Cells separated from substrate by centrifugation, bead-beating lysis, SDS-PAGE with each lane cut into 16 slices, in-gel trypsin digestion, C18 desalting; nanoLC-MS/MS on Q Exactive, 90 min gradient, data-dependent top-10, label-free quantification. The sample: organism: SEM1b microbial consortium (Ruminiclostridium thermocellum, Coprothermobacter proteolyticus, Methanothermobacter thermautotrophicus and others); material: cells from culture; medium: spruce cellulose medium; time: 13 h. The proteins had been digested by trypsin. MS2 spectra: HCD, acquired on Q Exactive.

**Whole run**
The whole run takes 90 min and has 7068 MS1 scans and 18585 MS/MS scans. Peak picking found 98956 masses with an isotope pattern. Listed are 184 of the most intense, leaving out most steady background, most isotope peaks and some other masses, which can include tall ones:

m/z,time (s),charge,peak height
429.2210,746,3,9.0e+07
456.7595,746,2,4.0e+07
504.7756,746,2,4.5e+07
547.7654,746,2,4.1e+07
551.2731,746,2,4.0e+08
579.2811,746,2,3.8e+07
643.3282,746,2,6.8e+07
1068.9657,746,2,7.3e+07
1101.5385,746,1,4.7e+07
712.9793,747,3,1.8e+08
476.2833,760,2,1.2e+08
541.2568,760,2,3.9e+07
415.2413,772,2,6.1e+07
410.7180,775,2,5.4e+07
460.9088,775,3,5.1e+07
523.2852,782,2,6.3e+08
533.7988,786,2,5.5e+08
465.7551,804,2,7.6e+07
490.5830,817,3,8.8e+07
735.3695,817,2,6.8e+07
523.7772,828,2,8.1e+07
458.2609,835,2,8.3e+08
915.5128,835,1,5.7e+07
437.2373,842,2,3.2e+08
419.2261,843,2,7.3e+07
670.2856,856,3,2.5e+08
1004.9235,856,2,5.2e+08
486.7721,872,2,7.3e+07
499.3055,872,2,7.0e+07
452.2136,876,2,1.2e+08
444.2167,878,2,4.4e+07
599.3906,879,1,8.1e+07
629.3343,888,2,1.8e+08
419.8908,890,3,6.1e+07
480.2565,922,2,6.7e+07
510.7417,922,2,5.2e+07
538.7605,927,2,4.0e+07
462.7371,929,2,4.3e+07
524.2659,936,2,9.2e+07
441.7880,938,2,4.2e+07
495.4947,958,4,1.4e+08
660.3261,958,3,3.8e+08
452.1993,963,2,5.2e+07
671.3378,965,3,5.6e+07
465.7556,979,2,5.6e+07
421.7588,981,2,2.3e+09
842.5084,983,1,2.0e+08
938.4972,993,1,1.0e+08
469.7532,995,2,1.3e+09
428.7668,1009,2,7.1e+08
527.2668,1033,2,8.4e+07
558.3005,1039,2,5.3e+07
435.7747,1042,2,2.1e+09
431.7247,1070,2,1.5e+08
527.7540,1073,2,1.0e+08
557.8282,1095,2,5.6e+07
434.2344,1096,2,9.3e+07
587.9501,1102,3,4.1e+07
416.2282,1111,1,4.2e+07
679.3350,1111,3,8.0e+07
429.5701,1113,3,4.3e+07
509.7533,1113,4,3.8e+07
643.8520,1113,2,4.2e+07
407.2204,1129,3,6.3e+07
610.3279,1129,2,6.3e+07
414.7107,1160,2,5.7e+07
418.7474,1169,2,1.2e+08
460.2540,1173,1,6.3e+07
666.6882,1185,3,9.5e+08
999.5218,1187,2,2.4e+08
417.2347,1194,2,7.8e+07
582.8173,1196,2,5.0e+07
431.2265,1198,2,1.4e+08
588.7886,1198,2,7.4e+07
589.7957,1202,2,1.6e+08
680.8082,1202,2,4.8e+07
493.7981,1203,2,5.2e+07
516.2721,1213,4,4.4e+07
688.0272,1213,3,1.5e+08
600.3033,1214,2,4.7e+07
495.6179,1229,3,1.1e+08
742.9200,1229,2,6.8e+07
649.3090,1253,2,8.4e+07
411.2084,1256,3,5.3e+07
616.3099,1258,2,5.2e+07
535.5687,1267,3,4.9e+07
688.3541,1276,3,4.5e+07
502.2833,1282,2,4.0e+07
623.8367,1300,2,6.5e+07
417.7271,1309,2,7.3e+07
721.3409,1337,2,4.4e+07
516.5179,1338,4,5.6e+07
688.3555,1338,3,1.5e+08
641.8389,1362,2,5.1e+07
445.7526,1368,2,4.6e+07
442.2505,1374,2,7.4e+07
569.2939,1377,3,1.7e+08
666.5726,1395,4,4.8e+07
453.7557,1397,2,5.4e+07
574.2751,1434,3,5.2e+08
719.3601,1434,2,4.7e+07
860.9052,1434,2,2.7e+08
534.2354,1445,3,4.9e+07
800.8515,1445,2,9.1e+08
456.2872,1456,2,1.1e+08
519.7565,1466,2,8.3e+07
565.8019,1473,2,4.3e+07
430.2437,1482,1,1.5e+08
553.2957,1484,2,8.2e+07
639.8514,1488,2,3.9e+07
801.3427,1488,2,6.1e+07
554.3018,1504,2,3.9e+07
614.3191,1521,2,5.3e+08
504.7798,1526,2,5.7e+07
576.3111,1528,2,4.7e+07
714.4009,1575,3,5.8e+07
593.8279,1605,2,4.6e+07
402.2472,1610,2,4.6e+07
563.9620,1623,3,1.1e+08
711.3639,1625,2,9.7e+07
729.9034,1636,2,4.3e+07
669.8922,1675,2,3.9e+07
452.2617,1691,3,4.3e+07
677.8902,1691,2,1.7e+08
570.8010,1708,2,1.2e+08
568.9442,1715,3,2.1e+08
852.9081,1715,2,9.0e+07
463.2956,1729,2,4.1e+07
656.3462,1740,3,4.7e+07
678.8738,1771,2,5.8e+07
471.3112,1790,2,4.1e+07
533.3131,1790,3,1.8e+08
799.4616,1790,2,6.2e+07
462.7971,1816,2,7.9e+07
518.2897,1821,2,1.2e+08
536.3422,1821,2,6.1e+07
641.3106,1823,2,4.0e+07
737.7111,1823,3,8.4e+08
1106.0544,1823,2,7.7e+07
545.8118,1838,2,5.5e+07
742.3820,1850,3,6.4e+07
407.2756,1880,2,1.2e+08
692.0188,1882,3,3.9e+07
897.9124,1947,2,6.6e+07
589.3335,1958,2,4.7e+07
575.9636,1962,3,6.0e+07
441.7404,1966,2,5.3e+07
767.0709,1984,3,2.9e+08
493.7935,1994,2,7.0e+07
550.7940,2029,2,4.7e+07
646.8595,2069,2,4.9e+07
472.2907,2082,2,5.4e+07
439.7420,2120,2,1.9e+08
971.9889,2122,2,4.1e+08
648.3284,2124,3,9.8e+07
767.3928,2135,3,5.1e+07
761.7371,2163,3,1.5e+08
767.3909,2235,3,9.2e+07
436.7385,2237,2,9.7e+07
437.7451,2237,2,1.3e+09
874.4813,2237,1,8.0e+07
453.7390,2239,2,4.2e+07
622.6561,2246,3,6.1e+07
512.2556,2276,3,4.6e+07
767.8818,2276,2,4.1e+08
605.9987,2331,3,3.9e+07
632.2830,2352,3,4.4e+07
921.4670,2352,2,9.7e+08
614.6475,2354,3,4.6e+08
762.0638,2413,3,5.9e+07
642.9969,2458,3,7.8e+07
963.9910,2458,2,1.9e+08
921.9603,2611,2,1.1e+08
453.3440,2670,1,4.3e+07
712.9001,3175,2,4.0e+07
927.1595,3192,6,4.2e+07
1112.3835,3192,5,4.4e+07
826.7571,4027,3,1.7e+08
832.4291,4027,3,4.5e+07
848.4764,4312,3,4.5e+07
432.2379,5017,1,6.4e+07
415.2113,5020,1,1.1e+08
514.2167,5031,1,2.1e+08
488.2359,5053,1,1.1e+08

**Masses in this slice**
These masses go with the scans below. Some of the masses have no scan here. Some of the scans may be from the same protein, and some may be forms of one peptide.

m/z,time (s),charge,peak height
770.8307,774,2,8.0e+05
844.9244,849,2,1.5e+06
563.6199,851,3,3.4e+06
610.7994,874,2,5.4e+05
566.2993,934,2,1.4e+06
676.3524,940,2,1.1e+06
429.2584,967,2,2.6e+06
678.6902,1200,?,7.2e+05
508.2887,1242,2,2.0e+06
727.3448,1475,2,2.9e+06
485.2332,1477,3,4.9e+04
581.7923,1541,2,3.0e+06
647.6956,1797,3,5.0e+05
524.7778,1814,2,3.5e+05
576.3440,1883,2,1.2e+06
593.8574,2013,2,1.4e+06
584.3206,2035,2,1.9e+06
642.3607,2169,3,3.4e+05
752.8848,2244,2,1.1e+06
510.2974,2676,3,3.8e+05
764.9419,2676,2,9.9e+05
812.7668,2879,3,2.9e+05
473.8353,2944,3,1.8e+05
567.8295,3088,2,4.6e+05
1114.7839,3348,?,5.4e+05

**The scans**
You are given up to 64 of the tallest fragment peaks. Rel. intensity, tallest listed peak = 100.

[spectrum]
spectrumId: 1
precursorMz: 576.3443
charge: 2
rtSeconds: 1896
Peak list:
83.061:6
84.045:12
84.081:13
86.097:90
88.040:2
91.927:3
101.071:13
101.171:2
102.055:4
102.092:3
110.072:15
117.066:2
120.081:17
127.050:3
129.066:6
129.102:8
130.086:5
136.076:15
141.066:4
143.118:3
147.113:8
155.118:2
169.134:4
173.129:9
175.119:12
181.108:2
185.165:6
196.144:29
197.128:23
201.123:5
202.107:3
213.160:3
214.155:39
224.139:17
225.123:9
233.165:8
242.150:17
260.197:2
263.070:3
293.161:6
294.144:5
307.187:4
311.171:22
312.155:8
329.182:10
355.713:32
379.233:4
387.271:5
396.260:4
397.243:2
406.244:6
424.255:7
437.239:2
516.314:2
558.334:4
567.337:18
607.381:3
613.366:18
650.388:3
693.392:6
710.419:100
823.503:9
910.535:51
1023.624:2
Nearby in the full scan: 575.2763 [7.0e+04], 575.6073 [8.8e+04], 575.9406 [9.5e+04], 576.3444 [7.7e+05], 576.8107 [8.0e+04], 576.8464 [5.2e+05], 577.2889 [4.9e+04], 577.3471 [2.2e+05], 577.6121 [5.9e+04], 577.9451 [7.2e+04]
Peak identities: 175.119 (y1), 387.271 (y3), 516.314 (y4), 613.366 (y5), 307.187 (y5++), 710.419 (y6), 355.713 (y6++), 823.503 (y7), 910.535 (y8), 1023.624 (y9), 242.150 (b2), 329.182 (b3), 693.392 (y6-NH3), 224.139 (b2-H2O), 225.123 (b2-NH3), 311.171 (b3-H2O), 312.155 (b3-NH3), 424.255 (b4-H2O), 101.071 (a1), 214.155 (a2), 567.337 (precursor-H2O++), 173.129 (int(LS-CO)), 185.165 (int(LV-CO)), 201.123 (int(LS)), 213.160 (int(LV)), 437.239 (int(LPPE)), 84.045 (immonium E-H2O), 86.097 (immonium L/I), 102.055 (immonium E)
Sequence: QLSLPPELVR - 99%
Protein: Anti-sigma regulatory factor (Ser/Thr protein kinase) (rsbW, B5Y6Z6, Coprothermobacter proteolyticus)

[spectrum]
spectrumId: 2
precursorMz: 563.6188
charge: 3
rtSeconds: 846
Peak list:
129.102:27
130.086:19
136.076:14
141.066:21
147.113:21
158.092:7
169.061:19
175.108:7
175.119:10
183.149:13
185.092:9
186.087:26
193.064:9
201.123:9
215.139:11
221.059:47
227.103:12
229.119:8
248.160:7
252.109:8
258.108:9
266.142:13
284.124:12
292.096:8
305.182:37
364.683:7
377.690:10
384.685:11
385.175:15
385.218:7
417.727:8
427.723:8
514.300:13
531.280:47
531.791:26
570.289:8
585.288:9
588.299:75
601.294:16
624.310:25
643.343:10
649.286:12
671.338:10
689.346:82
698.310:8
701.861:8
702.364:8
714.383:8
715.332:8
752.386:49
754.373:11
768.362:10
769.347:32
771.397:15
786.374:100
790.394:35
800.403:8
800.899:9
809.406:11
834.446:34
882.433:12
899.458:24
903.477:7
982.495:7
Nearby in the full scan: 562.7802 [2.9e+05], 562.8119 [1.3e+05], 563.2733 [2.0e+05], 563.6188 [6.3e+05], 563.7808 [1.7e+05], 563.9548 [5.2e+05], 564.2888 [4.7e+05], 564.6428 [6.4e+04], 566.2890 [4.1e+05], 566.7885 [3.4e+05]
Peak identities: 147.113 (y1), 248.160 (y2), 305.182 (y3), 531.280 (y5), 266.142 (y5++), 588.299 (y6), 689.346 (y7), 790.394 (y8), 903.477 (y9), 701.861 (y13++), 752.386 (y14++), 809.406 (y15++), 186.087 (b2), 786.374 (b7), 899.458 (b8), 129.102 (y1-H2O), 130.086 (y1-NH3), 570.289 (y6-H2O), 800.403 (y15-H2O++), 800.899 (y15-NH3++), 169.061 (b2-NH3), 768.362 (b7-H2O), 769.347 (b7-NH3), 384.685 (b7-H2O++), 385.175 (b7-NH3++), 882.433 (b8-NH3), 982.495 (b9-H2O), 158.092 (a2), 201.123 (int(LD-CO)), 215.139 (int(IT)), 227.103 (int(PE)), 229.119 (int(LD)), 284.124 (int(GPE)), 385.218 (int(DRL)), 702.364 (y13++ 13C)
Sequence: ANTDRLDITTGPEGTK - 99%
Protein: Anti-sigma regulatory factor (Ser/Thr protein kinase) (rsbW, B5Y6Z6, Coprothermobacter proteolyticus)

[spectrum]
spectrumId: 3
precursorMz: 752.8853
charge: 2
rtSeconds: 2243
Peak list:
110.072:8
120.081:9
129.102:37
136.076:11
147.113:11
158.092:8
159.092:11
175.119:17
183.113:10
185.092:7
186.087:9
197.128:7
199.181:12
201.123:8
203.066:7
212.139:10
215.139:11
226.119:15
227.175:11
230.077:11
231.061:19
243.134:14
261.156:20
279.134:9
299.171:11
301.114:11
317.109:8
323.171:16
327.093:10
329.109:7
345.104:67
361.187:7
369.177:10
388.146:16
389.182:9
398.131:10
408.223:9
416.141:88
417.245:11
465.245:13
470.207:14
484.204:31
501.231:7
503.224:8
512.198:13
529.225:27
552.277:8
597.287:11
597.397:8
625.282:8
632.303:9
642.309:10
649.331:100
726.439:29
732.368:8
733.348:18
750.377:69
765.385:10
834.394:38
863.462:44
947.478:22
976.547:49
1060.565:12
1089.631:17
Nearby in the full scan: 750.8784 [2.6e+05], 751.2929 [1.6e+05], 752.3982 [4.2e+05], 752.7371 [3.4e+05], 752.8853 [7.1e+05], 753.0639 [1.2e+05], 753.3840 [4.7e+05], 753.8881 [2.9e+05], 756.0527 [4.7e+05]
Peak identities: 147.113 (y1), 261.156 (y2), 408.223 (y3), 465.245 (y4), 552.277 (y5), 649.331 (y6), 750.377 (y7), 863.462 (y8), 976.547 (y9), 1089.631 (y10), 231.061 (b2), 345.104 (b3), 416.141 (b4), 529.225 (b5), 642.309 (b6), 129.102 (y1-H2O), 632.303 (y6-NH3), 732.368 (y7-H2O), 733.348 (y7-NH3), 327.093 (b3-H2O), 398.131 (b4-H2O), 512.198 (b5-NH3), 625.282 (b6-NH3), 203.066 (a2), 317.109 (a3), 388.146 (a4), 501.231 (a5), 158.092 (int(NA-CO)), 185.092 (int(PS)), 186.087 (int(NA)), 197.128 (int(IT-H2O)), 199.181 (int(LL-CO)), 215.139 (int(IT)), 227.175 (int(LL)), 230.077 (int(DN)), 299.171 (int(NAL)), 301.114 (int(DNA)), 389.182 (int(PSGF)), 503.224 (int(PSGFN)), 120.081 (immonium F)
Sequence: DDNALLITPSGFNK - 99%
Protein: L-ribulose 5-phosphate 4-epimerase (COPRO5265_0090, B5Y6R4, Coprothermobacter proteolyticus)

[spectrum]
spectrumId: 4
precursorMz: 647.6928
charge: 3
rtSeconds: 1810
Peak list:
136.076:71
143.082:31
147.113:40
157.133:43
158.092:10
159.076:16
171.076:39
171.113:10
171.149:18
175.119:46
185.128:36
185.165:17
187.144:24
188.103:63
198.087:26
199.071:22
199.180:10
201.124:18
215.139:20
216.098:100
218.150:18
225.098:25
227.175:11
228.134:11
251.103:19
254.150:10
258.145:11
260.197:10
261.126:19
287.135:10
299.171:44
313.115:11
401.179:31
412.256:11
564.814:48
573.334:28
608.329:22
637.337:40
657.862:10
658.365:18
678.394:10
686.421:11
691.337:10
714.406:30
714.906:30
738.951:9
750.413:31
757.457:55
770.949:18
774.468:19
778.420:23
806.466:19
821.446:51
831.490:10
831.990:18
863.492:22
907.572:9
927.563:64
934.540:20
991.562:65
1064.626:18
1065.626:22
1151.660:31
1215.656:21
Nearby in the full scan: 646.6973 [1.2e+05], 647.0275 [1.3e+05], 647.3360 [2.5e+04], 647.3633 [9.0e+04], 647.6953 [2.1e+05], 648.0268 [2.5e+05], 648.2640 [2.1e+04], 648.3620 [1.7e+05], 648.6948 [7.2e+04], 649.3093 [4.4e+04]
Peak identities: 175.119 (y1), 637.337 (y5), 750.413 (y6), 934.540 (y8), 991.562 (y9), 564.814 (y10++), 1215.656 (y11), 608.329 (y11++), 657.862 (y12++), 714.406 (y13++), 770.949 (y14++), 806.466 (y15++), 863.492 (y16++), 216.098 (b2), 401.179 (b4), 158.092 (y1-NH3), 573.334 (y5-CH4SO), 686.421 (y6-CH4SO), 757.457 (y7-CH4SO), 927.563 (y9-CH4SO), 1064.626 (y10-CH4SO), 1151.660 (y11-CH4SO), 738.951 (y14-CH4SO++), 774.468 (y15-CH4SO++), 831.490 (y16-CH4SO++), 198.087 (b2-H2O), 199.071 (b2-NH3), 313.115 (b3-NH3), 188.103 (a2), 157.133 (int(AL-CO)), 171.113 (int(GI)), 185.128 (int(AL)), 187.144 (int(IT-CO)), 199.180 (int(LL-CO)), 215.139 (int(IT)), 225.098 (int(SH)), 227.175 (int(LL)), 261.126 (int(M[Oxidation]L)), 287.135 (int(TNA)), 299.171 (int(NAL)), 412.256 (int(NALL)), 714.906 (y13++ 13C), 831.990 (y16-CH4SO++ 13C), 1065.626 (y10-CH4SO 13C)
Sequence: NTNALLVSHGIAITTM[Oxidation]LR - 99%
Protein: phosphoglycerate mutase (2,3-diphosphoglycerate-dependent) (COPRO5265_1323, B5YA27, Coprothermobacter proteolyticus)

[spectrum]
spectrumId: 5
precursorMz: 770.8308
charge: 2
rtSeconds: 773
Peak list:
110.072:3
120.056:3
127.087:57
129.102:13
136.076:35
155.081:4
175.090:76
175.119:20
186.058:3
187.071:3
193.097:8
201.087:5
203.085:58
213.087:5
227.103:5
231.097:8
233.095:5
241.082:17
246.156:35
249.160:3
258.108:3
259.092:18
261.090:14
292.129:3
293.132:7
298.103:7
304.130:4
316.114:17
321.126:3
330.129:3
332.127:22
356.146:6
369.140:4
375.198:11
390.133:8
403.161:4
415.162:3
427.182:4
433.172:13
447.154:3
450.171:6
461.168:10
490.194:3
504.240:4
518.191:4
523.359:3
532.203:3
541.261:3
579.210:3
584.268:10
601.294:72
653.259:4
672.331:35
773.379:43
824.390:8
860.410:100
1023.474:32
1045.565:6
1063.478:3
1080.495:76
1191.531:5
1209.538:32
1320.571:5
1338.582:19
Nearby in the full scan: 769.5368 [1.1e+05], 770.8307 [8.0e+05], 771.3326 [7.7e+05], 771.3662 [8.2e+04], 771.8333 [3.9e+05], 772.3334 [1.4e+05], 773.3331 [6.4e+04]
Peak identities: 175.119 (y1), 246.156 (y2), 375.198 (y3), 504.240 (y4), 601.294 (y5), 672.331 (y6), 773.379 (y7), 860.410 (y8), 1023.474 (y9), 1080.495 (y10), 1209.538 (y11), 1338.582 (y12), 203.085 (b2), 332.127 (b3), 461.168 (b4), 518.191 (b5), 584.268 (y5-NH3), 1063.478 (y10-NH3), 1191.531 (y11-H2O), 1320.571 (y12-H2O), 175.090 (a2), 304.130 (a3), 433.172 (a4), 490.194 (a5), 187.071 (int(EG)), 201.087 (int(EA)), 227.103 (int(PE)), 231.097 (int(EE-CO)), 233.095 (int(ME-CO)), 241.082 (int(EE-H2O)), 259.092 (int(EE)), 261.090 (int(ME)), 298.103 (int(EEG-H2O)), 316.114 (int(EEG)), 330.129 (int(EEA)), 356.146 (int(PEE)), 390.133 (int(MEE)), 427.182 (int(APEE)), 447.154 (int(MEEG)), 136.076 (immonium Y)
Sequence: AMEEGYSTAPEEAR - 99%
Protein: Anti-sigma regulatory factor (Ser/Thr protein kinase) (rsbW, B5Y6Z6, Coprothermobacter proteolyticus)

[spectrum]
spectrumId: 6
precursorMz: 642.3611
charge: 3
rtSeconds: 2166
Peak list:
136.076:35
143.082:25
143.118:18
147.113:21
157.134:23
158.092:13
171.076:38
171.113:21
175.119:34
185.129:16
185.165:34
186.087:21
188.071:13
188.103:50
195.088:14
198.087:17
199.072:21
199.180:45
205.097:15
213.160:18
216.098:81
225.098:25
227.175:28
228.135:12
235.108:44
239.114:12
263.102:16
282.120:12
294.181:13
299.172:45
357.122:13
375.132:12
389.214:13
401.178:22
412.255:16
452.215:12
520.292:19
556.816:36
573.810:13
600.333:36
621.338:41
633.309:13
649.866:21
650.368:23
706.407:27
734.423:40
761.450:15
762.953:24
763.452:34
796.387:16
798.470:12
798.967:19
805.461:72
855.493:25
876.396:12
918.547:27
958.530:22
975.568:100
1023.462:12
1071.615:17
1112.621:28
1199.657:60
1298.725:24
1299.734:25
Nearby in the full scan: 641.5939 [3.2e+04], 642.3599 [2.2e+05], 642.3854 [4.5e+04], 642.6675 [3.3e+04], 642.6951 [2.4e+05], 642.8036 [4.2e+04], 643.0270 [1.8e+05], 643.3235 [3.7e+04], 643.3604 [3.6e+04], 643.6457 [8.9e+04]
Relative to scan 4, this peptide measures about 16.00 Da lighter. Shared peaks include scan 4's b2, b4 and y1. Moved by the same mass, divided by the ion's charge: scan 4's y5 to 621.338, y6 to 734.423, y8 to 918.547, y9 to 975.568, y10++ to 556.816.
Peak identities: 175.119 (y1), 520.292 (y4), 621.338 (y5), 734.423 (y6), 805.461 (y7), 918.547 (y8), 975.568 (y9), 1112.621 (y10), 556.816 (y10++), 1199.657 (y11), 600.333 (y11++), 1298.725 (y12), 649.866 (y12++), 706.407 (y13++), 762.953 (y14++), 798.470 (y15++), 855.493 (y16++), 216.098 (b2), 401.178 (b4), 158.092 (y1-NH3), 198.087 (b2-H2O), 199.072 (b2-NH3), 188.103 (a2), 143.118 (int(GI-CO)), 157.134 (int(AL-CO)), 171.113 (int(GI)), 185.129 (int(AL)), 185.165 (int(LV-CO)), 186.087 (int(NA)), 195.088 (int(HG)), 199.180 (int(LL-CO)), 213.160 (int(LV)), 225.098 (int(SH)), 227.175 (int(LL)), 282.120 (int(SHG)), 299.172 (int(NAL)), 412.255 (int(NALL)), 650.368 (y12++ 13C), 763.452 (y14++ 13C), 798.967 (y15++ 13C), 1299.734 (y12 13C)
Sequence: NTNALLVSHGIAITTMLR - 99%
Protein: phosphoglycerate mutase (2,3-diphosphoglycerate-dependent) (COPRO5265_1323, B5YA27, Coprothermobacter proteolyticus)

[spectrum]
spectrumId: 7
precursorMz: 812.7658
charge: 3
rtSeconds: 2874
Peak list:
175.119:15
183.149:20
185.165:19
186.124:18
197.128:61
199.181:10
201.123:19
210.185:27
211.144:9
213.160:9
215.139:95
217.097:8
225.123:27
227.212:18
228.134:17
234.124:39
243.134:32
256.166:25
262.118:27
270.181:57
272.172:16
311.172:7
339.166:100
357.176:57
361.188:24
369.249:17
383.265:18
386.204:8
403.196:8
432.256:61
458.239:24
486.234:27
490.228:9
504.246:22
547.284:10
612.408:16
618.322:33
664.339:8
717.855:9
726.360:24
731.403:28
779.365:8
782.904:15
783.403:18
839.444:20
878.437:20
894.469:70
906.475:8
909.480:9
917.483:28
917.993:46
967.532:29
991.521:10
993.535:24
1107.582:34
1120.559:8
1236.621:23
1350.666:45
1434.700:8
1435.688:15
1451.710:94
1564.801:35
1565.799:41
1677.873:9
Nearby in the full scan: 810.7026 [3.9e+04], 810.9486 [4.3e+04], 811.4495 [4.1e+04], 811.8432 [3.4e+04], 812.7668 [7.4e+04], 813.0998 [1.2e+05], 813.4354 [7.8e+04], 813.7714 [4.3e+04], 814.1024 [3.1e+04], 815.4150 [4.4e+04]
Peak identities: 175.119 (y1), 432.256 (y3), 547.284 (y4), 618.322 (y5), 731.403 (y6), 894.469 (y7), 993.535 (y8), 1107.582 (y9), 1236.621 (y10), 1350.666 (y11), 1451.710 (y12), 726.360 (y12++), 1564.801 (y13), 782.904 (y13++), 1677.873 (y14), 839.444 (y14++), 917.483 (y16++), 243.134 (b2), 357.176 (b3), 504.246 (b4), 1434.700 (y12-NH3), 225.123 (b2-H2O), 339.166 (b3-H2O), 486.234 (b4-H2O), 215.139 (a2), 185.165 (int(VI-CO)), 213.160 (int(VI)), 228.134 (int(LN)), 234.124 (int(NF-CO)), 256.166 (int(VGV)), 262.118 (int(NF)), 270.181 (int(GVI)), 361.188 (int(NFV)), 369.249 (int(VGVI)), 383.265 (int(GVII)), 783.403 (y13++ 13C), 917.993 (y16++ 13C), 1565.799 (y13 13C)
Sequence: ELNFVGVIITNENVYLADKER - 99%
Protein: Glycine reductase (SAMN05660923_01933, A0A1H3A080, Tepidimicrobium xylanilyticum)

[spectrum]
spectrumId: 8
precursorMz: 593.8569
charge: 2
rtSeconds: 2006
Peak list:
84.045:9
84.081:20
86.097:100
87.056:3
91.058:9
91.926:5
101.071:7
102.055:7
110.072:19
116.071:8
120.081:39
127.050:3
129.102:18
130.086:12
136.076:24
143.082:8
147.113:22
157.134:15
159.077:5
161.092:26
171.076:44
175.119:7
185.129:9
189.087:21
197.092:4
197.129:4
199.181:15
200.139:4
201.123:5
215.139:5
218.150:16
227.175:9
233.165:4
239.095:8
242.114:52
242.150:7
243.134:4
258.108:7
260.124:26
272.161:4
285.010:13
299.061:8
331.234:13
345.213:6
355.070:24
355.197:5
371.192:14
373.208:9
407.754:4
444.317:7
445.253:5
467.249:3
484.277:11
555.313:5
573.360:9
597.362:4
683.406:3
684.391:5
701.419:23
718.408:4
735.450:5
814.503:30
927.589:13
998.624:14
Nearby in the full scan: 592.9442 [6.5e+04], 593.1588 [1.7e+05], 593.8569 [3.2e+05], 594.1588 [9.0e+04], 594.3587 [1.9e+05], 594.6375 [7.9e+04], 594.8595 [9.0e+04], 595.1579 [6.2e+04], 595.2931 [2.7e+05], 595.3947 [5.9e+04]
Peak identities: 147.113 (y1), 218.150 (y2), 331.234 (y3), 444.317 (y4), 573.360 (y5), 701.419 (y6), 814.503 (y7), 407.754 (y7++), 927.589 (y8), 998.624 (y9), 189.087 (b2), 260.124 (b3), 373.208 (b4), 129.102 (y1-H2O), 130.086 (y1-NH3), 200.139 (y2-H2O), 201.123 (y2-NH3), 683.406 (y6-H2O), 684.391 (y6-NH3), 171.076 (b2-H2O), 242.114 (b3-H2O), 355.197 (b4-H2O), 161.092 (a2), 345.213 (a4), 157.134 (int(AL-CO)), 159.077 (int(SA)), 185.129 (int(AL)), 199.181 (int(LL-CO)), 215.139 (int(EI-CO)), 227.175 (int(LL)), 242.150 (int(LQ)), 243.134 (int(EI)), 258.108 (int(QE)), 272.161 (int(SAL)), 371.192 (int(LQE)), 484.277 (int(LLQE)), 84.045 (immonium E-H2O), 84.081 (immonium K-NH3), 86.097 (immonium L/I), 101.071 (immonium Q), 102.055 (immonium E)
Sequence: TSALLQEIIAK - 99%
Protein: phosphoglycerate mutase (2,3-diphosphoglycerate-dependent) (COPRO5265_1323, B5YA27, Coprothermobacter proteolyticus)

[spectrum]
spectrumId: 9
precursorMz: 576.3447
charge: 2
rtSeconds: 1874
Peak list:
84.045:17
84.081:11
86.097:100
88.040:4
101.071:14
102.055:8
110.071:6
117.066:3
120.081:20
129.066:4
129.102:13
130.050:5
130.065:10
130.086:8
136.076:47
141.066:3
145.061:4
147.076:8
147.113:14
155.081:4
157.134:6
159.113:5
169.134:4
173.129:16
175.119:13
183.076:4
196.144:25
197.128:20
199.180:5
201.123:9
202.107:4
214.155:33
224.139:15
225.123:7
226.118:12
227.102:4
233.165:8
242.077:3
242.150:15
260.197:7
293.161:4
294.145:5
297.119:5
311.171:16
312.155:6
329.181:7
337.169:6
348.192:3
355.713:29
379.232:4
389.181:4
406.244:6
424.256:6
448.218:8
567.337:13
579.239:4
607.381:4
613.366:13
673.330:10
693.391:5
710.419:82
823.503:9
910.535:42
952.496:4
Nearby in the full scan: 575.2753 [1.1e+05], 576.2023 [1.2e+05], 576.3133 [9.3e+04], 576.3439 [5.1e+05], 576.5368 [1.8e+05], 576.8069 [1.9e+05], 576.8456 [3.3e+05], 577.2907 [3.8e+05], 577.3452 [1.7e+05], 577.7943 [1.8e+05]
Same precursor as scan 1 and at about the same time. Recurring here: that scan's b2, b3, y1, y5, y6, y6++, y7 and y8.
Peak identities: 175.119 (y1), 613.366 (y5), 710.419 (y6), 355.713 (y6++), 823.503 (y7), 910.535 (y8), 242.150 (b2), 329.181 (b3), 693.391 (y6-NH3), 224.139 (b2-H2O), 225.123 (b2-NH3), 311.171 (b3-H2O), 312.155 (b3-NH3), 424.256 (b4-H2O), 101.071 (a1), 214.155 (a2), 567.337 (precursor-H2O++), 173.129 (int(LS-CO)), 201.123 (int(LS)), 227.102 (int(PE)), 84.045 (immonium E-H2O), 86.097 (immonium L/I), 102.055 (immonium E)
Sequence: QLSLPPELVR - 99%
Protein: Anti-sigma regulatory factor (Ser/Thr protein kinase) (rsbW, B5Y6Z6, Coprothermobacter proteolyticus)

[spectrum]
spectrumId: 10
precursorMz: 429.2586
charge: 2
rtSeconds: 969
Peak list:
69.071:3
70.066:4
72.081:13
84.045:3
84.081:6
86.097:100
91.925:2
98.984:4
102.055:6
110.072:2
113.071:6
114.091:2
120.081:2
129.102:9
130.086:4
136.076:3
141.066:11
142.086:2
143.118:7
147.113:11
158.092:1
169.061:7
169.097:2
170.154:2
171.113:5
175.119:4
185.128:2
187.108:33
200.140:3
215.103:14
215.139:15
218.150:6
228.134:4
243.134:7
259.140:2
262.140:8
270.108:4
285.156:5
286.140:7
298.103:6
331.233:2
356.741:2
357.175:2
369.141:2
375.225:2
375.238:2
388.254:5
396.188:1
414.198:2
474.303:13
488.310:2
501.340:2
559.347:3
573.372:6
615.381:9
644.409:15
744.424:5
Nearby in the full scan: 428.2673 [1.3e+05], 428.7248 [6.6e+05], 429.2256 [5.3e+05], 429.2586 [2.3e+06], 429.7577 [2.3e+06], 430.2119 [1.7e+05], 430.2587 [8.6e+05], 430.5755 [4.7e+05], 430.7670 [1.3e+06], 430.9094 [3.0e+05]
Peak identities: 147.113 (y1), 218.150 (y2), 331.233 (y3), 388.254 (y4), 501.340 (y5), 615.381 (y6), 744.424 (y7), 243.134 (b2), 357.175 (b3), 129.102 (y1-H2O), 130.086 (y1-NH3), 200.140 (y2-H2O), 215.139 (a2), 143.118 (int(LG-CO)), 171.113 (int(LG)), 185.128 (int(LA)), 228.134 (int(NL)), 285.156 (int(NLG)), 414.198 (int(ENLG)), 84.045 (immonium E-H2O), 84.081 (immonium K-NH3), 86.097 (immonium L/I), 102.055 (immonium E)
Sequence: IENLGLAK - 99%
Protein: phosphoglycerate mutase (2,3-diphosphoglycerate-dependent) (COPRO5265_1323, B5YA27, Coprothermobacter proteolyticus)

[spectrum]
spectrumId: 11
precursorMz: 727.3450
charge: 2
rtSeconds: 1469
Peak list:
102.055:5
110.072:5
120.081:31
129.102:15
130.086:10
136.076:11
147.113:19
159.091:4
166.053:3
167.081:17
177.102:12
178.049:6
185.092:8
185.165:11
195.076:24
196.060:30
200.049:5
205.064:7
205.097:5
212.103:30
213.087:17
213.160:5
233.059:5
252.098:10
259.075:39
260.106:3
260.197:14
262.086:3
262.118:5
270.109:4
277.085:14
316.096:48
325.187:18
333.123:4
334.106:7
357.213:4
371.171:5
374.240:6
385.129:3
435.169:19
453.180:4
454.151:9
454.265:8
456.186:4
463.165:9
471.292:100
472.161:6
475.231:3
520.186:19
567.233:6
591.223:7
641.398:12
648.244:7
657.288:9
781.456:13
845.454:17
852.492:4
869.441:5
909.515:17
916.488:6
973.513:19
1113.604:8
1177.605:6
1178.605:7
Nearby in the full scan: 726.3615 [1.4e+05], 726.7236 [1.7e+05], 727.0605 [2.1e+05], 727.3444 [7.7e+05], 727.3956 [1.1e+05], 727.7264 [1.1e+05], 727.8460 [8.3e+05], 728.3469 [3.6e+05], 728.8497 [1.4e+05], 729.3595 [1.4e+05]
Peak identities: 147.113 (y1), 260.197 (y2), 374.240 (y3), 471.292 (y4), 641.398 (y6), 845.454 (y8), 916.488 (y9), 973.513 (y10), 1177.605 (y12), 277.085 (b2), 334.106 (b3), 129.102 (y1-H2O), 130.086 (y1-NH3), 357.213 (y3-NH3), 454.265 (y4-NH3), 781.456 (y8-CH4SO), 852.492 (y9-CH4SO), 909.515 (y10-CH4SO), 1113.604 (y12-CH4SO), 213.087 (b2-CH4SO), 259.075 (b2-H2O), 270.109 (b3-CH4SO), 316.096 (b3-H2O), 463.165 (b4-H2O), 520.186 (b5-H2O), 591.223 (b6-H2O), 648.244 (b7-H2O), 102.055 (a1), 177.102 (int(GF-CO)), 205.064 (int(M[Oxidation]G)), 205.097 (int(GF)), 212.103 (int(PN)), 262.086 (int(GM[Oxidation]G)), 262.118 (int(GFG)), 325.187 (int(LPN)), 333.123 (int(GAGM[Oxidation])), 120.081 (immonium F), 1178.605 (y12 13C)
Sequence: EM[Oxidation]GFGAGM[Oxidation]GLPNIK - 99%
Protein: Anti-sigma regulatory factor (Ser/Thr protein kinase) (rsbW, B5Y6Z6, Coprothermobacter proteolyticus)

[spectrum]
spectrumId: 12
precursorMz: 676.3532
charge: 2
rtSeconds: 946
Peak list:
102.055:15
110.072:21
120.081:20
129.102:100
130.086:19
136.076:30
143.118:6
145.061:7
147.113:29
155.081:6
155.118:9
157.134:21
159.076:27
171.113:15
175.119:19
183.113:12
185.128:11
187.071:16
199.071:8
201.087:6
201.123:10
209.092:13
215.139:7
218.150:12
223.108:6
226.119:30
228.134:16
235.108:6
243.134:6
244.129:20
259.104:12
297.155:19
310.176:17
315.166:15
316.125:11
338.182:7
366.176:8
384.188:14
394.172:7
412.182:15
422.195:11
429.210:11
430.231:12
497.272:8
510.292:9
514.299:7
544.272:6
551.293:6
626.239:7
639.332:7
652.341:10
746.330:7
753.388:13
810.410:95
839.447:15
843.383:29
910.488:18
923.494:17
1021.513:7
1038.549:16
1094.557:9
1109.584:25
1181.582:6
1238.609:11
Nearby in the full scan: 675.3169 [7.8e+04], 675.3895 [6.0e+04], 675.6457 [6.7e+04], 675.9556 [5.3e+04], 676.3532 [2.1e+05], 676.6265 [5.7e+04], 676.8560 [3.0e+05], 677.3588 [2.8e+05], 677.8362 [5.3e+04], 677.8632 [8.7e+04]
Peak identities: 175.119 (y1), 338.182 (y2), 551.293 (y4), 652.341 (y5), 753.388 (y6), 810.410 (y7), 923.494 (y8), 1094.557 (y10), 1181.582 (y11), 1238.609 (y12), 171.113 (b2), 315.166 (b4), 429.210 (b5), 297.155 (b4-H2O), 412.182 (b5-NH3), 143.118 (a2), 259.104 (int(SGN)), 316.125 (int(GSGN)), 136.076 (immonium Y)
Sequence: IGSGNIGTTNVYR - 99%
Protein: Glycerol-3-phosphate acyltransferase (plsY, B5Y808, Coprothermobacter proteolyticus)

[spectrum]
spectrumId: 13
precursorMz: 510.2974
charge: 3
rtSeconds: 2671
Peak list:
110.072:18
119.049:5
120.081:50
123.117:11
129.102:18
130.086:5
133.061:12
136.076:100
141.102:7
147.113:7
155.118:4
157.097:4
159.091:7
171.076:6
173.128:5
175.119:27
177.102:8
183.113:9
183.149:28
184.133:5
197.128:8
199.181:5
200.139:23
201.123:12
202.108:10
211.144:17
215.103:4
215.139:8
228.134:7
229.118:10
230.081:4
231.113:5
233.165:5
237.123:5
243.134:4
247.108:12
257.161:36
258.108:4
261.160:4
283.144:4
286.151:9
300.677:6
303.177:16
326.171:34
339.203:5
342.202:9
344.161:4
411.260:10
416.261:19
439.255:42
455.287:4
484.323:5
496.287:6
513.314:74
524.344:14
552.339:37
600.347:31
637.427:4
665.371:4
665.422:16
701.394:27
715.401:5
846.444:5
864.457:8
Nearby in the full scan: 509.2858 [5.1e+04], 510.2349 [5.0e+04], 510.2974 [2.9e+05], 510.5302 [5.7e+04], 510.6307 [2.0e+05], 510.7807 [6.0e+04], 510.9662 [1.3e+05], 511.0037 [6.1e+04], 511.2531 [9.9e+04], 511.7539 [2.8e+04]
Peak identities: 175.119 (y1), 303.177 (y2), 416.261 (y3), 513.314 (y4), 257.161 (y4++), 600.347 (y5), 300.677 (y5++), 701.394 (y6), 864.457 (y7), 211.144 (b2), 439.255 (b4), 552.339 (b5), 665.422 (b6), 286.151 (y2-NH3), 496.287 (y4-NH3), 846.444 (y7-H2O), 183.149 (a2), 411.260 (a4), 524.344 (a5), 637.427 (a6), 201.123 (int(ID-CO)), 229.118 (int(ID)), 326.171 (int(PID)), 339.203 (int(PLQ)), 342.202 (int(IDI)), 455.287 (int(IDII)), 715.401 (int(PIDIIY)), 136.076 (immonium Y)
Sequence: LPIDIIYTSPLQR - 99%
Protein: phosphoglycerate mutase (2,3-diphosphoglycerate-dependent) (COPRO5265_1323, B5YA27, Coprothermobacter proteolyticus)

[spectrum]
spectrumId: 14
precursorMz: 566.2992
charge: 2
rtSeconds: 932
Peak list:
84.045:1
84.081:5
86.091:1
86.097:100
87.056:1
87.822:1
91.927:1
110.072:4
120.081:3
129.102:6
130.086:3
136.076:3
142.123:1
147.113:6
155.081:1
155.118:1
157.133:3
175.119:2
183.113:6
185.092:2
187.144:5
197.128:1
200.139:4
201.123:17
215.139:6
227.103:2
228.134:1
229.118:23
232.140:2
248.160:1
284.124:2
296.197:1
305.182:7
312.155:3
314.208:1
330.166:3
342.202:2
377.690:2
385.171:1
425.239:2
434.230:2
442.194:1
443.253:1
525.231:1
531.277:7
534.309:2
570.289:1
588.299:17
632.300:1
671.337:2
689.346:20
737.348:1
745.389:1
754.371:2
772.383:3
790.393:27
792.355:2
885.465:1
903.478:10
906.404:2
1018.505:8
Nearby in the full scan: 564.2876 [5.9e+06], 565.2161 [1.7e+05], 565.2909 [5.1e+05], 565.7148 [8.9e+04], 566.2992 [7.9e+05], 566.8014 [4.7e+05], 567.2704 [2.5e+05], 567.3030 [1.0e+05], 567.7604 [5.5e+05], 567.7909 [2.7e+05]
Compared with scan 2, this peptide measures about 557.25 Da lighter. Shared peaks include that scan's y1, y2, y3, y5, y6, y7, y8 and y9. Shifted by that mass: that scan's b7 to 229.118 (b2 here), b8 to 342.202 (b3 here).
Peak identities: 147.113 (y1), 248.160 (y2), 305.182 (y3), 531.277 (y5), 588.299 (y6), 689.346 (y7), 790.393 (y8), 903.478 (y9), 1018.505 (y10), 229.118 (b2), 342.202 (b3), 443.253 (b4), 129.102 (y1-H2O), 130.086 (y1-NH3), 570.289 (y6-H2O), 671.337 (y7-H2O), 772.383 (y8-H2O), 885.465 (y9-H2O), 425.239 (b4-H2O), 201.123 (a2), 314.208 (a3), 155.081 (int(GP)), 187.144 (int(IT-CO)), 197.128 (int(IT-H2O)), 215.139 (int(IT)), 227.103 (int(PE)), 284.124 (int(GPE)), 312.155 (int(DIT-H2O)), 330.166 (int(DIT)), 385.171 (int(TGPE)), 84.045 (immonium E-H2O), 84.081 (immonium K-NH3), 86.097 (immonium L/I)
Sequence: LDITTGPEGTK - 99%
Protein: Anti-sigma regulatory factor (Ser/Thr protein kinase) (rsbW, B5Y6Z6, Coprothermobacter proteolyticus)

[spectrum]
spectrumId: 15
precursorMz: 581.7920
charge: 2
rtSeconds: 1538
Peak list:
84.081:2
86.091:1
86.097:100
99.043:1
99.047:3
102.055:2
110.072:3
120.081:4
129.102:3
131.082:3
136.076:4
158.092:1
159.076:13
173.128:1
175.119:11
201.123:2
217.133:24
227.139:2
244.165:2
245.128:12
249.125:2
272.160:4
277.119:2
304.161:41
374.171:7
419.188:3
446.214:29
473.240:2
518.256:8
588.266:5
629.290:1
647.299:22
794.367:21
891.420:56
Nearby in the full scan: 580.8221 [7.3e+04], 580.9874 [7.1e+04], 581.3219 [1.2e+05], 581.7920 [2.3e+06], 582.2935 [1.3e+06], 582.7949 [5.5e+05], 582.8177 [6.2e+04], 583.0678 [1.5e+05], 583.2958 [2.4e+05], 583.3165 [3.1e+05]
Peak identities: 175.119 (y1), 304.161 (y2), 419.188 (y3), 518.256 (y4), 647.299 (y5), 794.367 (y6), 891.420 (y7), 446.214 (y7++), 159.076 (b2), 272.160 (b3), 158.092 (y1-NH3), 629.290 (y5-H2O), 131.082 (a2), 244.165 (a3), 217.133 (int(PF-CO)), 245.128 (int(PF)), 249.125 (int(FE-CO)), 277.119 (int(FE)), 374.171 (int(PFE)), 473.240 (int(PFEV)), 588.266 (int(PFEVD)), 86.097 (immonium L/I), 102.055 (immonium E), 120.081 (immonium F)
Sequence: TGIPFEVDER - 99%
Protein: phosphoglycerate mutase (2,3-diphosphoglycerate-dependent) (COPRO5265_1323, B5YA27, Coprothermobacter proteolyticus)

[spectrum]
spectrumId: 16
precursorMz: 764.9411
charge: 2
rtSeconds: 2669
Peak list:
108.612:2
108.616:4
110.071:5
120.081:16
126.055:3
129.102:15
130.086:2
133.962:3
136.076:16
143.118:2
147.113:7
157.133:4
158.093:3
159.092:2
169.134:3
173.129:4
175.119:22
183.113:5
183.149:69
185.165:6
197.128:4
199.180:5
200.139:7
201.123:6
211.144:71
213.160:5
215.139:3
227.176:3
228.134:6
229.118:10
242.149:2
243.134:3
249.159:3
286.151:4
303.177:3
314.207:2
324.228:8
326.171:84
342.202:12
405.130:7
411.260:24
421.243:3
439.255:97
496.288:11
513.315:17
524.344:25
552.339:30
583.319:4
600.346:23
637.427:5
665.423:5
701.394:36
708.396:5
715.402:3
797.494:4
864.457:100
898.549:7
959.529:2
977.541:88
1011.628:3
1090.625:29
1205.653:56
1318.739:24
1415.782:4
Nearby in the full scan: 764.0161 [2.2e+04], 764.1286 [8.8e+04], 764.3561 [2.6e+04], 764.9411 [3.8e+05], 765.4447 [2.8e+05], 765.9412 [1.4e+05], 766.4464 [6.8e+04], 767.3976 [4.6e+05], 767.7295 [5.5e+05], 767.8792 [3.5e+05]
The same neutral mass as scan 13, at another charge and at about the same time. Recurring here: scan 13's b5, b6, y1, y2, y4, y5, y6 and y7.
Peak identities: 175.119 (y1), 303.177 (y2), 513.315 (y4), 600.346 (y5), 701.394 (y6), 864.457 (y7), 977.541 (y8), 1090.625 (y9), 1205.653 (y10), 1318.739 (y11), 1415.782 (y12), 708.396 (y12++), 211.144 (b2), 324.228 (b3), 439.255 (b4), 552.339 (b5), 665.423 (b6), 158.093 (y1-NH3), 286.151 (y2-NH3), 496.288 (y4-NH3), 583.319 (y5-NH3), 959.529 (y8-H2O), 421.243 (b4-H2O), 183.149 (a2), 411.260 (a4), 524.344 (a5), 637.427 (a6), 199.180 (int(II-CO)), 201.123 (int(ID-CO)), 227.176 (int(II)), 229.118 (int(ID)), 242.149 (int(LQ)), 326.171 (int(PID)), 342.202 (int(IDI)), 715.402 (int(PIDIIY)), 136.076 (immonium Y)
Sequence: LPIDIIYTSPLQR - 99%
Protein: phosphoglycerate mutase (2,3-diphosphoglycerate-dependent) (COPRO5265_1323, B5YA27, Coprothermobacter proteolyticus)

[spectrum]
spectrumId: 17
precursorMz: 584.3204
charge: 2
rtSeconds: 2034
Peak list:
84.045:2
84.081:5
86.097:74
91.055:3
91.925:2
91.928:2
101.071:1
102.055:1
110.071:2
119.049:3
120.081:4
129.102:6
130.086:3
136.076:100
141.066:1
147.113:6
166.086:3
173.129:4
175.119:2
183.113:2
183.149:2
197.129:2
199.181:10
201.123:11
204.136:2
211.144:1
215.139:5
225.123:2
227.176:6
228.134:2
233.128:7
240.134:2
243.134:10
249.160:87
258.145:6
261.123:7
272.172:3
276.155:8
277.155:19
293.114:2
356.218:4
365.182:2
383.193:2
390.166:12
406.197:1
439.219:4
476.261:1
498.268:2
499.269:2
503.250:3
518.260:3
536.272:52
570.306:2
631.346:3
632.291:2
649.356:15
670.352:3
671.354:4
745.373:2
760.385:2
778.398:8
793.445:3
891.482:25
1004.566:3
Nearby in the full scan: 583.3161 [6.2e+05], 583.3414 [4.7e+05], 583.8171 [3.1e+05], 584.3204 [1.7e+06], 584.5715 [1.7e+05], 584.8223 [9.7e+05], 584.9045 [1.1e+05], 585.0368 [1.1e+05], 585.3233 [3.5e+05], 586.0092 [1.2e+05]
Peak identities: 147.113 (y1), 276.155 (y2), 439.219 (y3), 536.272 (y4), 649.356 (y5), 778.398 (y6), 891.482 (y7), 1004.566 (y8), 277.155 (b2), 129.102 (y1-H2O), 130.086 (y1-NH3), 258.145 (y2-H2O), 518.260 (y4-H2O), 631.346 (y5-H2O), 760.385 (y6-H2O), 249.160 (a2), 183.149 (int(LP-CO)), 199.181 (int(IL-CO)), 211.144 (int(LP)), 215.139 (int(LE-CO)), 225.123 (int(LE-H2O)), 227.176 (int(IL)), 233.128 (int(PY-CO)), 243.134 (int(LE)), 261.123 (int(PY)), 293.114 (int(YE)), 356.218 (int(ILE)), 390.166 (int(PYE)), 503.250 (int(ELPY)), 84.045 (immonium E-H2O), 84.081 (immonium K-NH3), 86.097 (immonium L/I), 102.055 (immonium E), 136.076 (immonium Y)
Sequence: YILELPYEK - 99%
Protein: phosphoglycerate mutase (2,3-diphosphoglycerate-dependent) (COPRO5265_1323, B5YA27, Coprothermobacter proteolyticus)

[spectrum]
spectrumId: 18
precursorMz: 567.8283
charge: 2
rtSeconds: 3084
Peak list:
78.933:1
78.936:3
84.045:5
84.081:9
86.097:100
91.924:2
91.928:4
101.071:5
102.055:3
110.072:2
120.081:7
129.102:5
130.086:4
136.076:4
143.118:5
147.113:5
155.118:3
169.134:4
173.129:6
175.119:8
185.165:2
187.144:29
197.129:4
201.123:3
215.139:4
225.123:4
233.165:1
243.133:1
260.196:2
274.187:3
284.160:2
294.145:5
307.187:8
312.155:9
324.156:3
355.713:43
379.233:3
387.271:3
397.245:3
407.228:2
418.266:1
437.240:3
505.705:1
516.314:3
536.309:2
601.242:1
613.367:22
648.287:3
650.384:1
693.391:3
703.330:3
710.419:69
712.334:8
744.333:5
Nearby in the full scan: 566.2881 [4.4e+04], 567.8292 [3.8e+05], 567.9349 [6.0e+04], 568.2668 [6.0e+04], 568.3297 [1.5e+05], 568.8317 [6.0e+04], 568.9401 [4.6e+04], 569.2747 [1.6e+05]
Against scan 1, this peptide measures about 17.03 Da lighter. Recurring here: that scan's y1, y3, y4, y5, y5++, y6 and y6++. Shifted by that mass: scan 1's b2 to 225.123, b3 to 312.155.
Peak identities: 175.119 (y1), 274.187 (y2), 387.271 (y3), 516.314 (y4), 613.367 (y5), 307.187 (y5++), 710.419 (y6), 355.713 (y6++), 225.123 (b2), 312.155 (b3), 693.391 (y6-NH3), 294.145 (b3-H2O), 407.228 (b4-H2O), 84.045 (a1), 197.129 (a2), 284.160 (a3), 173.129 (int(LS-CO)), 201.123 (int(LS)), 215.139 (int(EL-CO)), 243.133 (int(EL)), 324.156 (int(PPE)), 437.240 (int(LPPE)), 536.309 (int(PPELV)), 86.097 (immonium L/I), 101.071 (immonium Q), 102.055 (immonium E)
Sequence: [Gln->pyro-Glu]-QLSLPPELVR - 99%
Protein: Anti-sigma regulatory factor (Ser/Thr protein kinase) (rsbW, B5Y6Z6, Coprothermobacter proteolyticus)

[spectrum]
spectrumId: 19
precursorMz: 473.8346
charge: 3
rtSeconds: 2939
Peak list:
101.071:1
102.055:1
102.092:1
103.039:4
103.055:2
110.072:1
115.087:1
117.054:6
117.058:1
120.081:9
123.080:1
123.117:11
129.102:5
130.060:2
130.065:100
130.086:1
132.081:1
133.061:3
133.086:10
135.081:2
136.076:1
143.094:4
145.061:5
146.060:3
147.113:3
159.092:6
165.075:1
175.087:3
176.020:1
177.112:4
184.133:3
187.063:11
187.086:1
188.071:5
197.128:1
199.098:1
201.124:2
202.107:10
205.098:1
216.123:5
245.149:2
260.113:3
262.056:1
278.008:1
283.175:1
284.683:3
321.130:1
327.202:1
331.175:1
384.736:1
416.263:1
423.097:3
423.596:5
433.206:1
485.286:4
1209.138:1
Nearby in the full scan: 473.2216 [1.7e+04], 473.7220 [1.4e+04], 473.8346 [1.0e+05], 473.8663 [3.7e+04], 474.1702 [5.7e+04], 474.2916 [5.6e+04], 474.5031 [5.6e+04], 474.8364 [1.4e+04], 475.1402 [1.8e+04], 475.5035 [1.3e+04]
Peak identities: no ion series assigned
Sequence: none found

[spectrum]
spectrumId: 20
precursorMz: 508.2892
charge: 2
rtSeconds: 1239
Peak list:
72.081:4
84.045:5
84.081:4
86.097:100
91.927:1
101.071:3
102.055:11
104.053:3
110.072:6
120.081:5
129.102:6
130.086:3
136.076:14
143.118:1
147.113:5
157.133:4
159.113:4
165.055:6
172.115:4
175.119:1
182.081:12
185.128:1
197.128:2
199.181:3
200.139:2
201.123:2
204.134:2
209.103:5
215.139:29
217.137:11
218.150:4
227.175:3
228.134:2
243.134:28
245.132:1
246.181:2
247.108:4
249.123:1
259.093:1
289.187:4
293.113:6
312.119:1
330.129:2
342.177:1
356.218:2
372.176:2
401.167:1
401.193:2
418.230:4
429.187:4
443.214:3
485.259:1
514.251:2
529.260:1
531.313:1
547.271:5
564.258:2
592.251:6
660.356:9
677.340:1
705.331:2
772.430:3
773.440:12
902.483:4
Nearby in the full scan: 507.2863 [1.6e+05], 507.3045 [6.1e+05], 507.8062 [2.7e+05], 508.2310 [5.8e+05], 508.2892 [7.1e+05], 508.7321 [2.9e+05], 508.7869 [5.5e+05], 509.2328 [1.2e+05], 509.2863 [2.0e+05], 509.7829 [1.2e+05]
Peak identities: 147.113 (y1), 218.150 (y2), 289.187 (y3), 418.230 (y4), 547.271 (y5), 660.356 (y6), 773.440 (y7), 902.483 (y8), 243.134 (b2), 356.218 (b3), 129.102 (y1-H2O), 130.086 (y1-NH3), 200.139 (y2-H2O), 201.123 (y2-NH3), 529.260 (y5-H2O), 215.139 (a2), 199.181 (int(IL-CO)), 227.175 (int(IL)), 259.093 (int(EE)), 312.119 (int(EEA-H2O)), 330.129 (int(EEA)), 372.176 (int(LEE)), 401.167 (int(EEAA)), 443.214 (int(LEEA)), 485.259 (int(EILE)), 84.045 (immonium E-H2O), 84.081 (immonium K-NH3), 86.097 (immonium L/I), 102.055 (immonium E)
Sequence: IEILEEAAK - 99%
Protein: L-ribulose 5-phosphate 4-epimerase (COPRO5265_0090, B5Y6R4, Coprothermobacter proteolyticus)

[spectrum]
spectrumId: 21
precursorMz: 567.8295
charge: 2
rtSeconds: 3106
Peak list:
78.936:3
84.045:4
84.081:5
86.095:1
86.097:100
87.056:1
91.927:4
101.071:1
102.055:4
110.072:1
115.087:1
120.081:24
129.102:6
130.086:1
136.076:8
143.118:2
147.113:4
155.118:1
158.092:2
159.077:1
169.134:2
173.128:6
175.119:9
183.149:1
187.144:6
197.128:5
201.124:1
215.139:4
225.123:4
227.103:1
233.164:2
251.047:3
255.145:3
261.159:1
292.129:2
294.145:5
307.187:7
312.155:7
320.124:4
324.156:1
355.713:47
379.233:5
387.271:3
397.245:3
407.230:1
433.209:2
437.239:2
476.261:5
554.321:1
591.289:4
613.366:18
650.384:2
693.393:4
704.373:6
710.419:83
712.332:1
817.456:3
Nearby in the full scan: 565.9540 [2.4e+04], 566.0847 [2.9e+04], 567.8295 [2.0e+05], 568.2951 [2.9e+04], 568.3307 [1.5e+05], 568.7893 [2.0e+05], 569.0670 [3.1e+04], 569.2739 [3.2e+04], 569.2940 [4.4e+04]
The same precursor as scan 18 and at about the same time. Shared peaks include that scan's b2, b3, y1, y3, y5, y5++, y6 and y6++.
Peak identities: 175.119 (y1), 387.271 (y3), 613.366 (y5), 307.187 (y5++), 710.419 (y6), 355.713 (y6++), 225.123 (b2), 312.155 (b3), 158.092 (y1-NH3), 693.393 (y6-NH3), 294.145 (b3-H2O), 407.230 (b4-H2O), 84.045 (a1), 197.128 (a2), 173.128 (int(LS-CO)), 201.124 (int(LS)), 227.103 (int(PE)), 324.156 (int(PPE)), 437.239 (int(LPPE)), 86.097 (immonium L/I), 101.071 (immonium Q), 102.055 (immonium E)
Sequence: [Gln->pyro-Glu]-QLSLPPELVR - 98%
Protein: Anti-sigma regulatory factor (Ser/Thr protein kinase) (rsbW, B5Y6Z6, Coprothermobacter proteolyticus)

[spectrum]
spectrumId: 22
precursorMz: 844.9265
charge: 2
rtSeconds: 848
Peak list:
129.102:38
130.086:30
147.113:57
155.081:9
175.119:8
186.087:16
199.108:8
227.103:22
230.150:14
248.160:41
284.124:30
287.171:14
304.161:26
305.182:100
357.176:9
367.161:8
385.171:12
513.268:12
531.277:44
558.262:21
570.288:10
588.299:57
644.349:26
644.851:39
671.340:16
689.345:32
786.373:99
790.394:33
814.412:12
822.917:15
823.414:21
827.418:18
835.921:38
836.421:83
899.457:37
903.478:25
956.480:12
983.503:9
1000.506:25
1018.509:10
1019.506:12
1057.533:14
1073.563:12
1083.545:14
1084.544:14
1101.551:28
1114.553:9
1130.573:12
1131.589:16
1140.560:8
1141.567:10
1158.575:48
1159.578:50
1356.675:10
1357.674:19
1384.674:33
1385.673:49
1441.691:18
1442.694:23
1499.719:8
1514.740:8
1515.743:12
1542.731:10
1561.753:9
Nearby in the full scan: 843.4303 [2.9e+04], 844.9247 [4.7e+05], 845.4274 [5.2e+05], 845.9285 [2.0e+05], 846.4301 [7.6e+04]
The same neutral mass as scan 2, at another charge and at about the same time. Recurring here: that scan's y1, y2, y3, y5, y6, y7, y8 and y9.
Peak identities: 147.113 (y1), 248.160 (y2), 305.182 (y3), 531.277 (y5), 588.299 (y6), 689.345 (y7), 790.394 (y8), 903.478 (y9), 1018.509 (y10), 1131.589 (y11), 644.349 (y12++), 186.087 (b2), 558.262 (b5), 786.373 (b7), 899.457 (b8), 1000.506 (b9), 1101.551 (b10), 1158.575 (b11), 1384.674 (b13), 1441.691 (b14), 1542.731 (b15), 129.102 (y1-H2O), 130.086 (y1-NH3), 230.150 (y2-H2O), 287.171 (y3-H2O), 513.268 (y5-H2O), 570.288 (y6-H2O), 1114.553 (y11-NH3), 1083.545 (b10-H2O), 1140.560 (b11-H2O), 1073.563 (a10), 1130.573 (a11), 1356.675 (a13), 1514.740 (a15), 835.921 (precursor-H2O++), 155.081 (int(GP)), 199.108 (int(PE-CO)), 227.103 (int(PE)), 284.124 (int(GPE)), 357.176 (int(TTGP)), 385.171 (int(TGPE)), 644.851 (y12++ 13C), 1019.506 (y10 13C), 1084.544 (b10-H2O 13C), 1141.567 (b11-H2O 13C), 1159.578 (b11 13C), 1385.673 (b13 13C), 1442.694 (b14 13C), 1515.743 (a15 13C)
Sequence: ANTDRLDITTGPEGTK - 99%
Protein: Anti-sigma regulatory factor (Ser/Thr protein kinase) (rsbW, B5Y6Z6, Coprothermobacter proteolyticus)

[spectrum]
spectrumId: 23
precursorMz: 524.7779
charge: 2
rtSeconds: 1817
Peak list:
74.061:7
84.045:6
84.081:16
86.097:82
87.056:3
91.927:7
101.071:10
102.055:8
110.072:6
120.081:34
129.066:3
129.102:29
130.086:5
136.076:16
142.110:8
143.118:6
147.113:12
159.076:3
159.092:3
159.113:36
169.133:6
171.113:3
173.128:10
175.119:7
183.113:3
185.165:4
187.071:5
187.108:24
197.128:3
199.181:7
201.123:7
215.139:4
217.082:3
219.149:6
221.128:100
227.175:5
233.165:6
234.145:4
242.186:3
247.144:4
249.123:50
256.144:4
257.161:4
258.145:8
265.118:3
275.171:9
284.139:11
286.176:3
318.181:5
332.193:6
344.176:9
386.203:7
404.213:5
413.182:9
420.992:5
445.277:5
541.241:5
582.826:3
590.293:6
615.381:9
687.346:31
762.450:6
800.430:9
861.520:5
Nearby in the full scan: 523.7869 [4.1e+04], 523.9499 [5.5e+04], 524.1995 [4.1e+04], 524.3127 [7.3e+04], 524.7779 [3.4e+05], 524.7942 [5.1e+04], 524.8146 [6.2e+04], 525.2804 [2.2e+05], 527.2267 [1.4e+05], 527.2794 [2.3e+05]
Peak identities: 147.113 (y1), 275.171 (y2), 404.213 (y3), 590.293 (y4), 687.346 (y5), 344.176 (y5++), 800.430 (y6), 249.123 (b2), 129.102 (y1-H2O), 130.086 (y1-NH3), 257.161 (y2-H2O), 258.145 (y2-NH3), 386.203 (y3-H2O), 74.061 (a1), 221.128 (a2), 256.144 (int(PW-CO)), 284.139 (int(PW)), 413.182 (int(PWE)), 541.241 (int(PWEQ)), 84.045 (immonium E-H2O), 84.081 (immonium K-NH3), 86.097 (immonium L/I), 101.071 (immonium Q), 102.055 (immonium E), 120.081 (immonium F), 159.092 (immonium W)
Sequence: TFLPWEQK - 99%
Protein: Glycerol-3-phosphate acyltransferase (plsY, B5Y808, Coprothermobacter proteolyticus)

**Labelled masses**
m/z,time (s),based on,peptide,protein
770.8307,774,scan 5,AMEEGYSTAPEEAR,rsbW
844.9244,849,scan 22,ANTDRLDITTGPEGTK,rsbW
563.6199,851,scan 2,ANTDRLDITTGPEGTK,rsbW
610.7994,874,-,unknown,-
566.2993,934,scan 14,LDITTGPEGTK,rsbW
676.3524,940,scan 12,IGSGNIGTTNVYR,plsY
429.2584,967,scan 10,IENLGLAK,"phosphoglycerate mutase (2,3-diphosphoglycerate-dependent) (B5YA27)"
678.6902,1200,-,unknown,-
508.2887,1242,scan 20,IEILEEAAK,L-ribulose 5-phosphate 4-epimerase (B5Y6R4)
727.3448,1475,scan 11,EM[Oxidation]GFGAGM[Oxidation]GLPNIK,rsbW
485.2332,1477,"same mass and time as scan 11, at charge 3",EM[Oxidation]GFGAGM[Oxidation]GLPNIK,rsbW
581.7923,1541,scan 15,TGIPFEVDER,"phosphoglycerate mutase (2,3-diphosphoglycerate-dependent) (B5YA27)"
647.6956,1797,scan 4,NTNALLVSHGIAITTM[Oxidation]LR,"phosphoglycerate mutase (2,3-diphosphoglycerate-dependent) (B5YA27)"
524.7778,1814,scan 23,TFLPWEQK,plsY
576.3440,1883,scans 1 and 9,QLSLPPELVR,rsbW
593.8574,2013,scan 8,TSALLQEIIAK,"phosphoglycerate mutase (2,3-diphosphoglycerate-dependent) (B5YA27)"
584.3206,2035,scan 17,YILELPYEK,"phosphoglycerate mutase (2,3-diphosphoglycerate-dependent) (B5YA27)"
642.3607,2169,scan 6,NTNALLVSHGIAITTMLR,"phosphoglycerate mutase (2,3-diphosphoglycerate-dependent) (B5YA27)"
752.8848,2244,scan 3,DDNALLITPSGFNK,L-ribulose 5-phosphate 4-epimerase (B5Y6R4)
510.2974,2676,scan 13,LPIDIIYTSPLQR,"phosphoglycerate mutase (2,3-diphosphoglycerate-dependent) (B5YA27)"
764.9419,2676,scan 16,LPIDIIYTSPLQR,"phosphoglycerate mutase (2,3-diphosphoglycerate-dependent) (B5YA27)"
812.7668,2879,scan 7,ELNFVGVIITNENVYLADKER,Glycine reductase (A0A1H3A080)
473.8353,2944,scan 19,unknown,-
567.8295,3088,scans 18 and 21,[Gln->pyro-Glu]-QLSLPPELVR,rsbW
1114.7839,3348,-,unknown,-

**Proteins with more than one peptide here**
- Scans 1, 2, 5, 9, 11, 14, 18, 21 and 22: 5 peptides of Anti-sigma regulatory factor (Ser/Thr protein kinase) (rsbW, B5Y6Z6, Coprothermobacter proteolyticus). These scans cover residues 37-46 and 94-137 of its 150 residues.
- Scans 3 and 20: 2 peptides of L-ribulose 5-phosphate 4-epimerase (COPRO5265_0090, B5Y6R4, Coprothermobacter proteolyticus). These scans cover residues 38-51 and 173-181 of its 217 residues.
- Scans 4, 6, 8, 10, 13, 15, 16 and 17: 6 peptides of phosphoglycerate mutase (2,3-diphosphoglycerate-dependent) (COPRO5265_1323, B5YA27, Coprothermobacter proteolyticus). These scans cover residues 45-57, 69-78, 128-165 and 171-178 of its 204 residues.
- Scans 12 and 23: 2 peptides of Glycerol-3-phosphate acyltransferase (plsY, B5Y808, Coprothermobacter proteolyticus). These scans cover residues 35-47 and 193-200 of its 207 residues.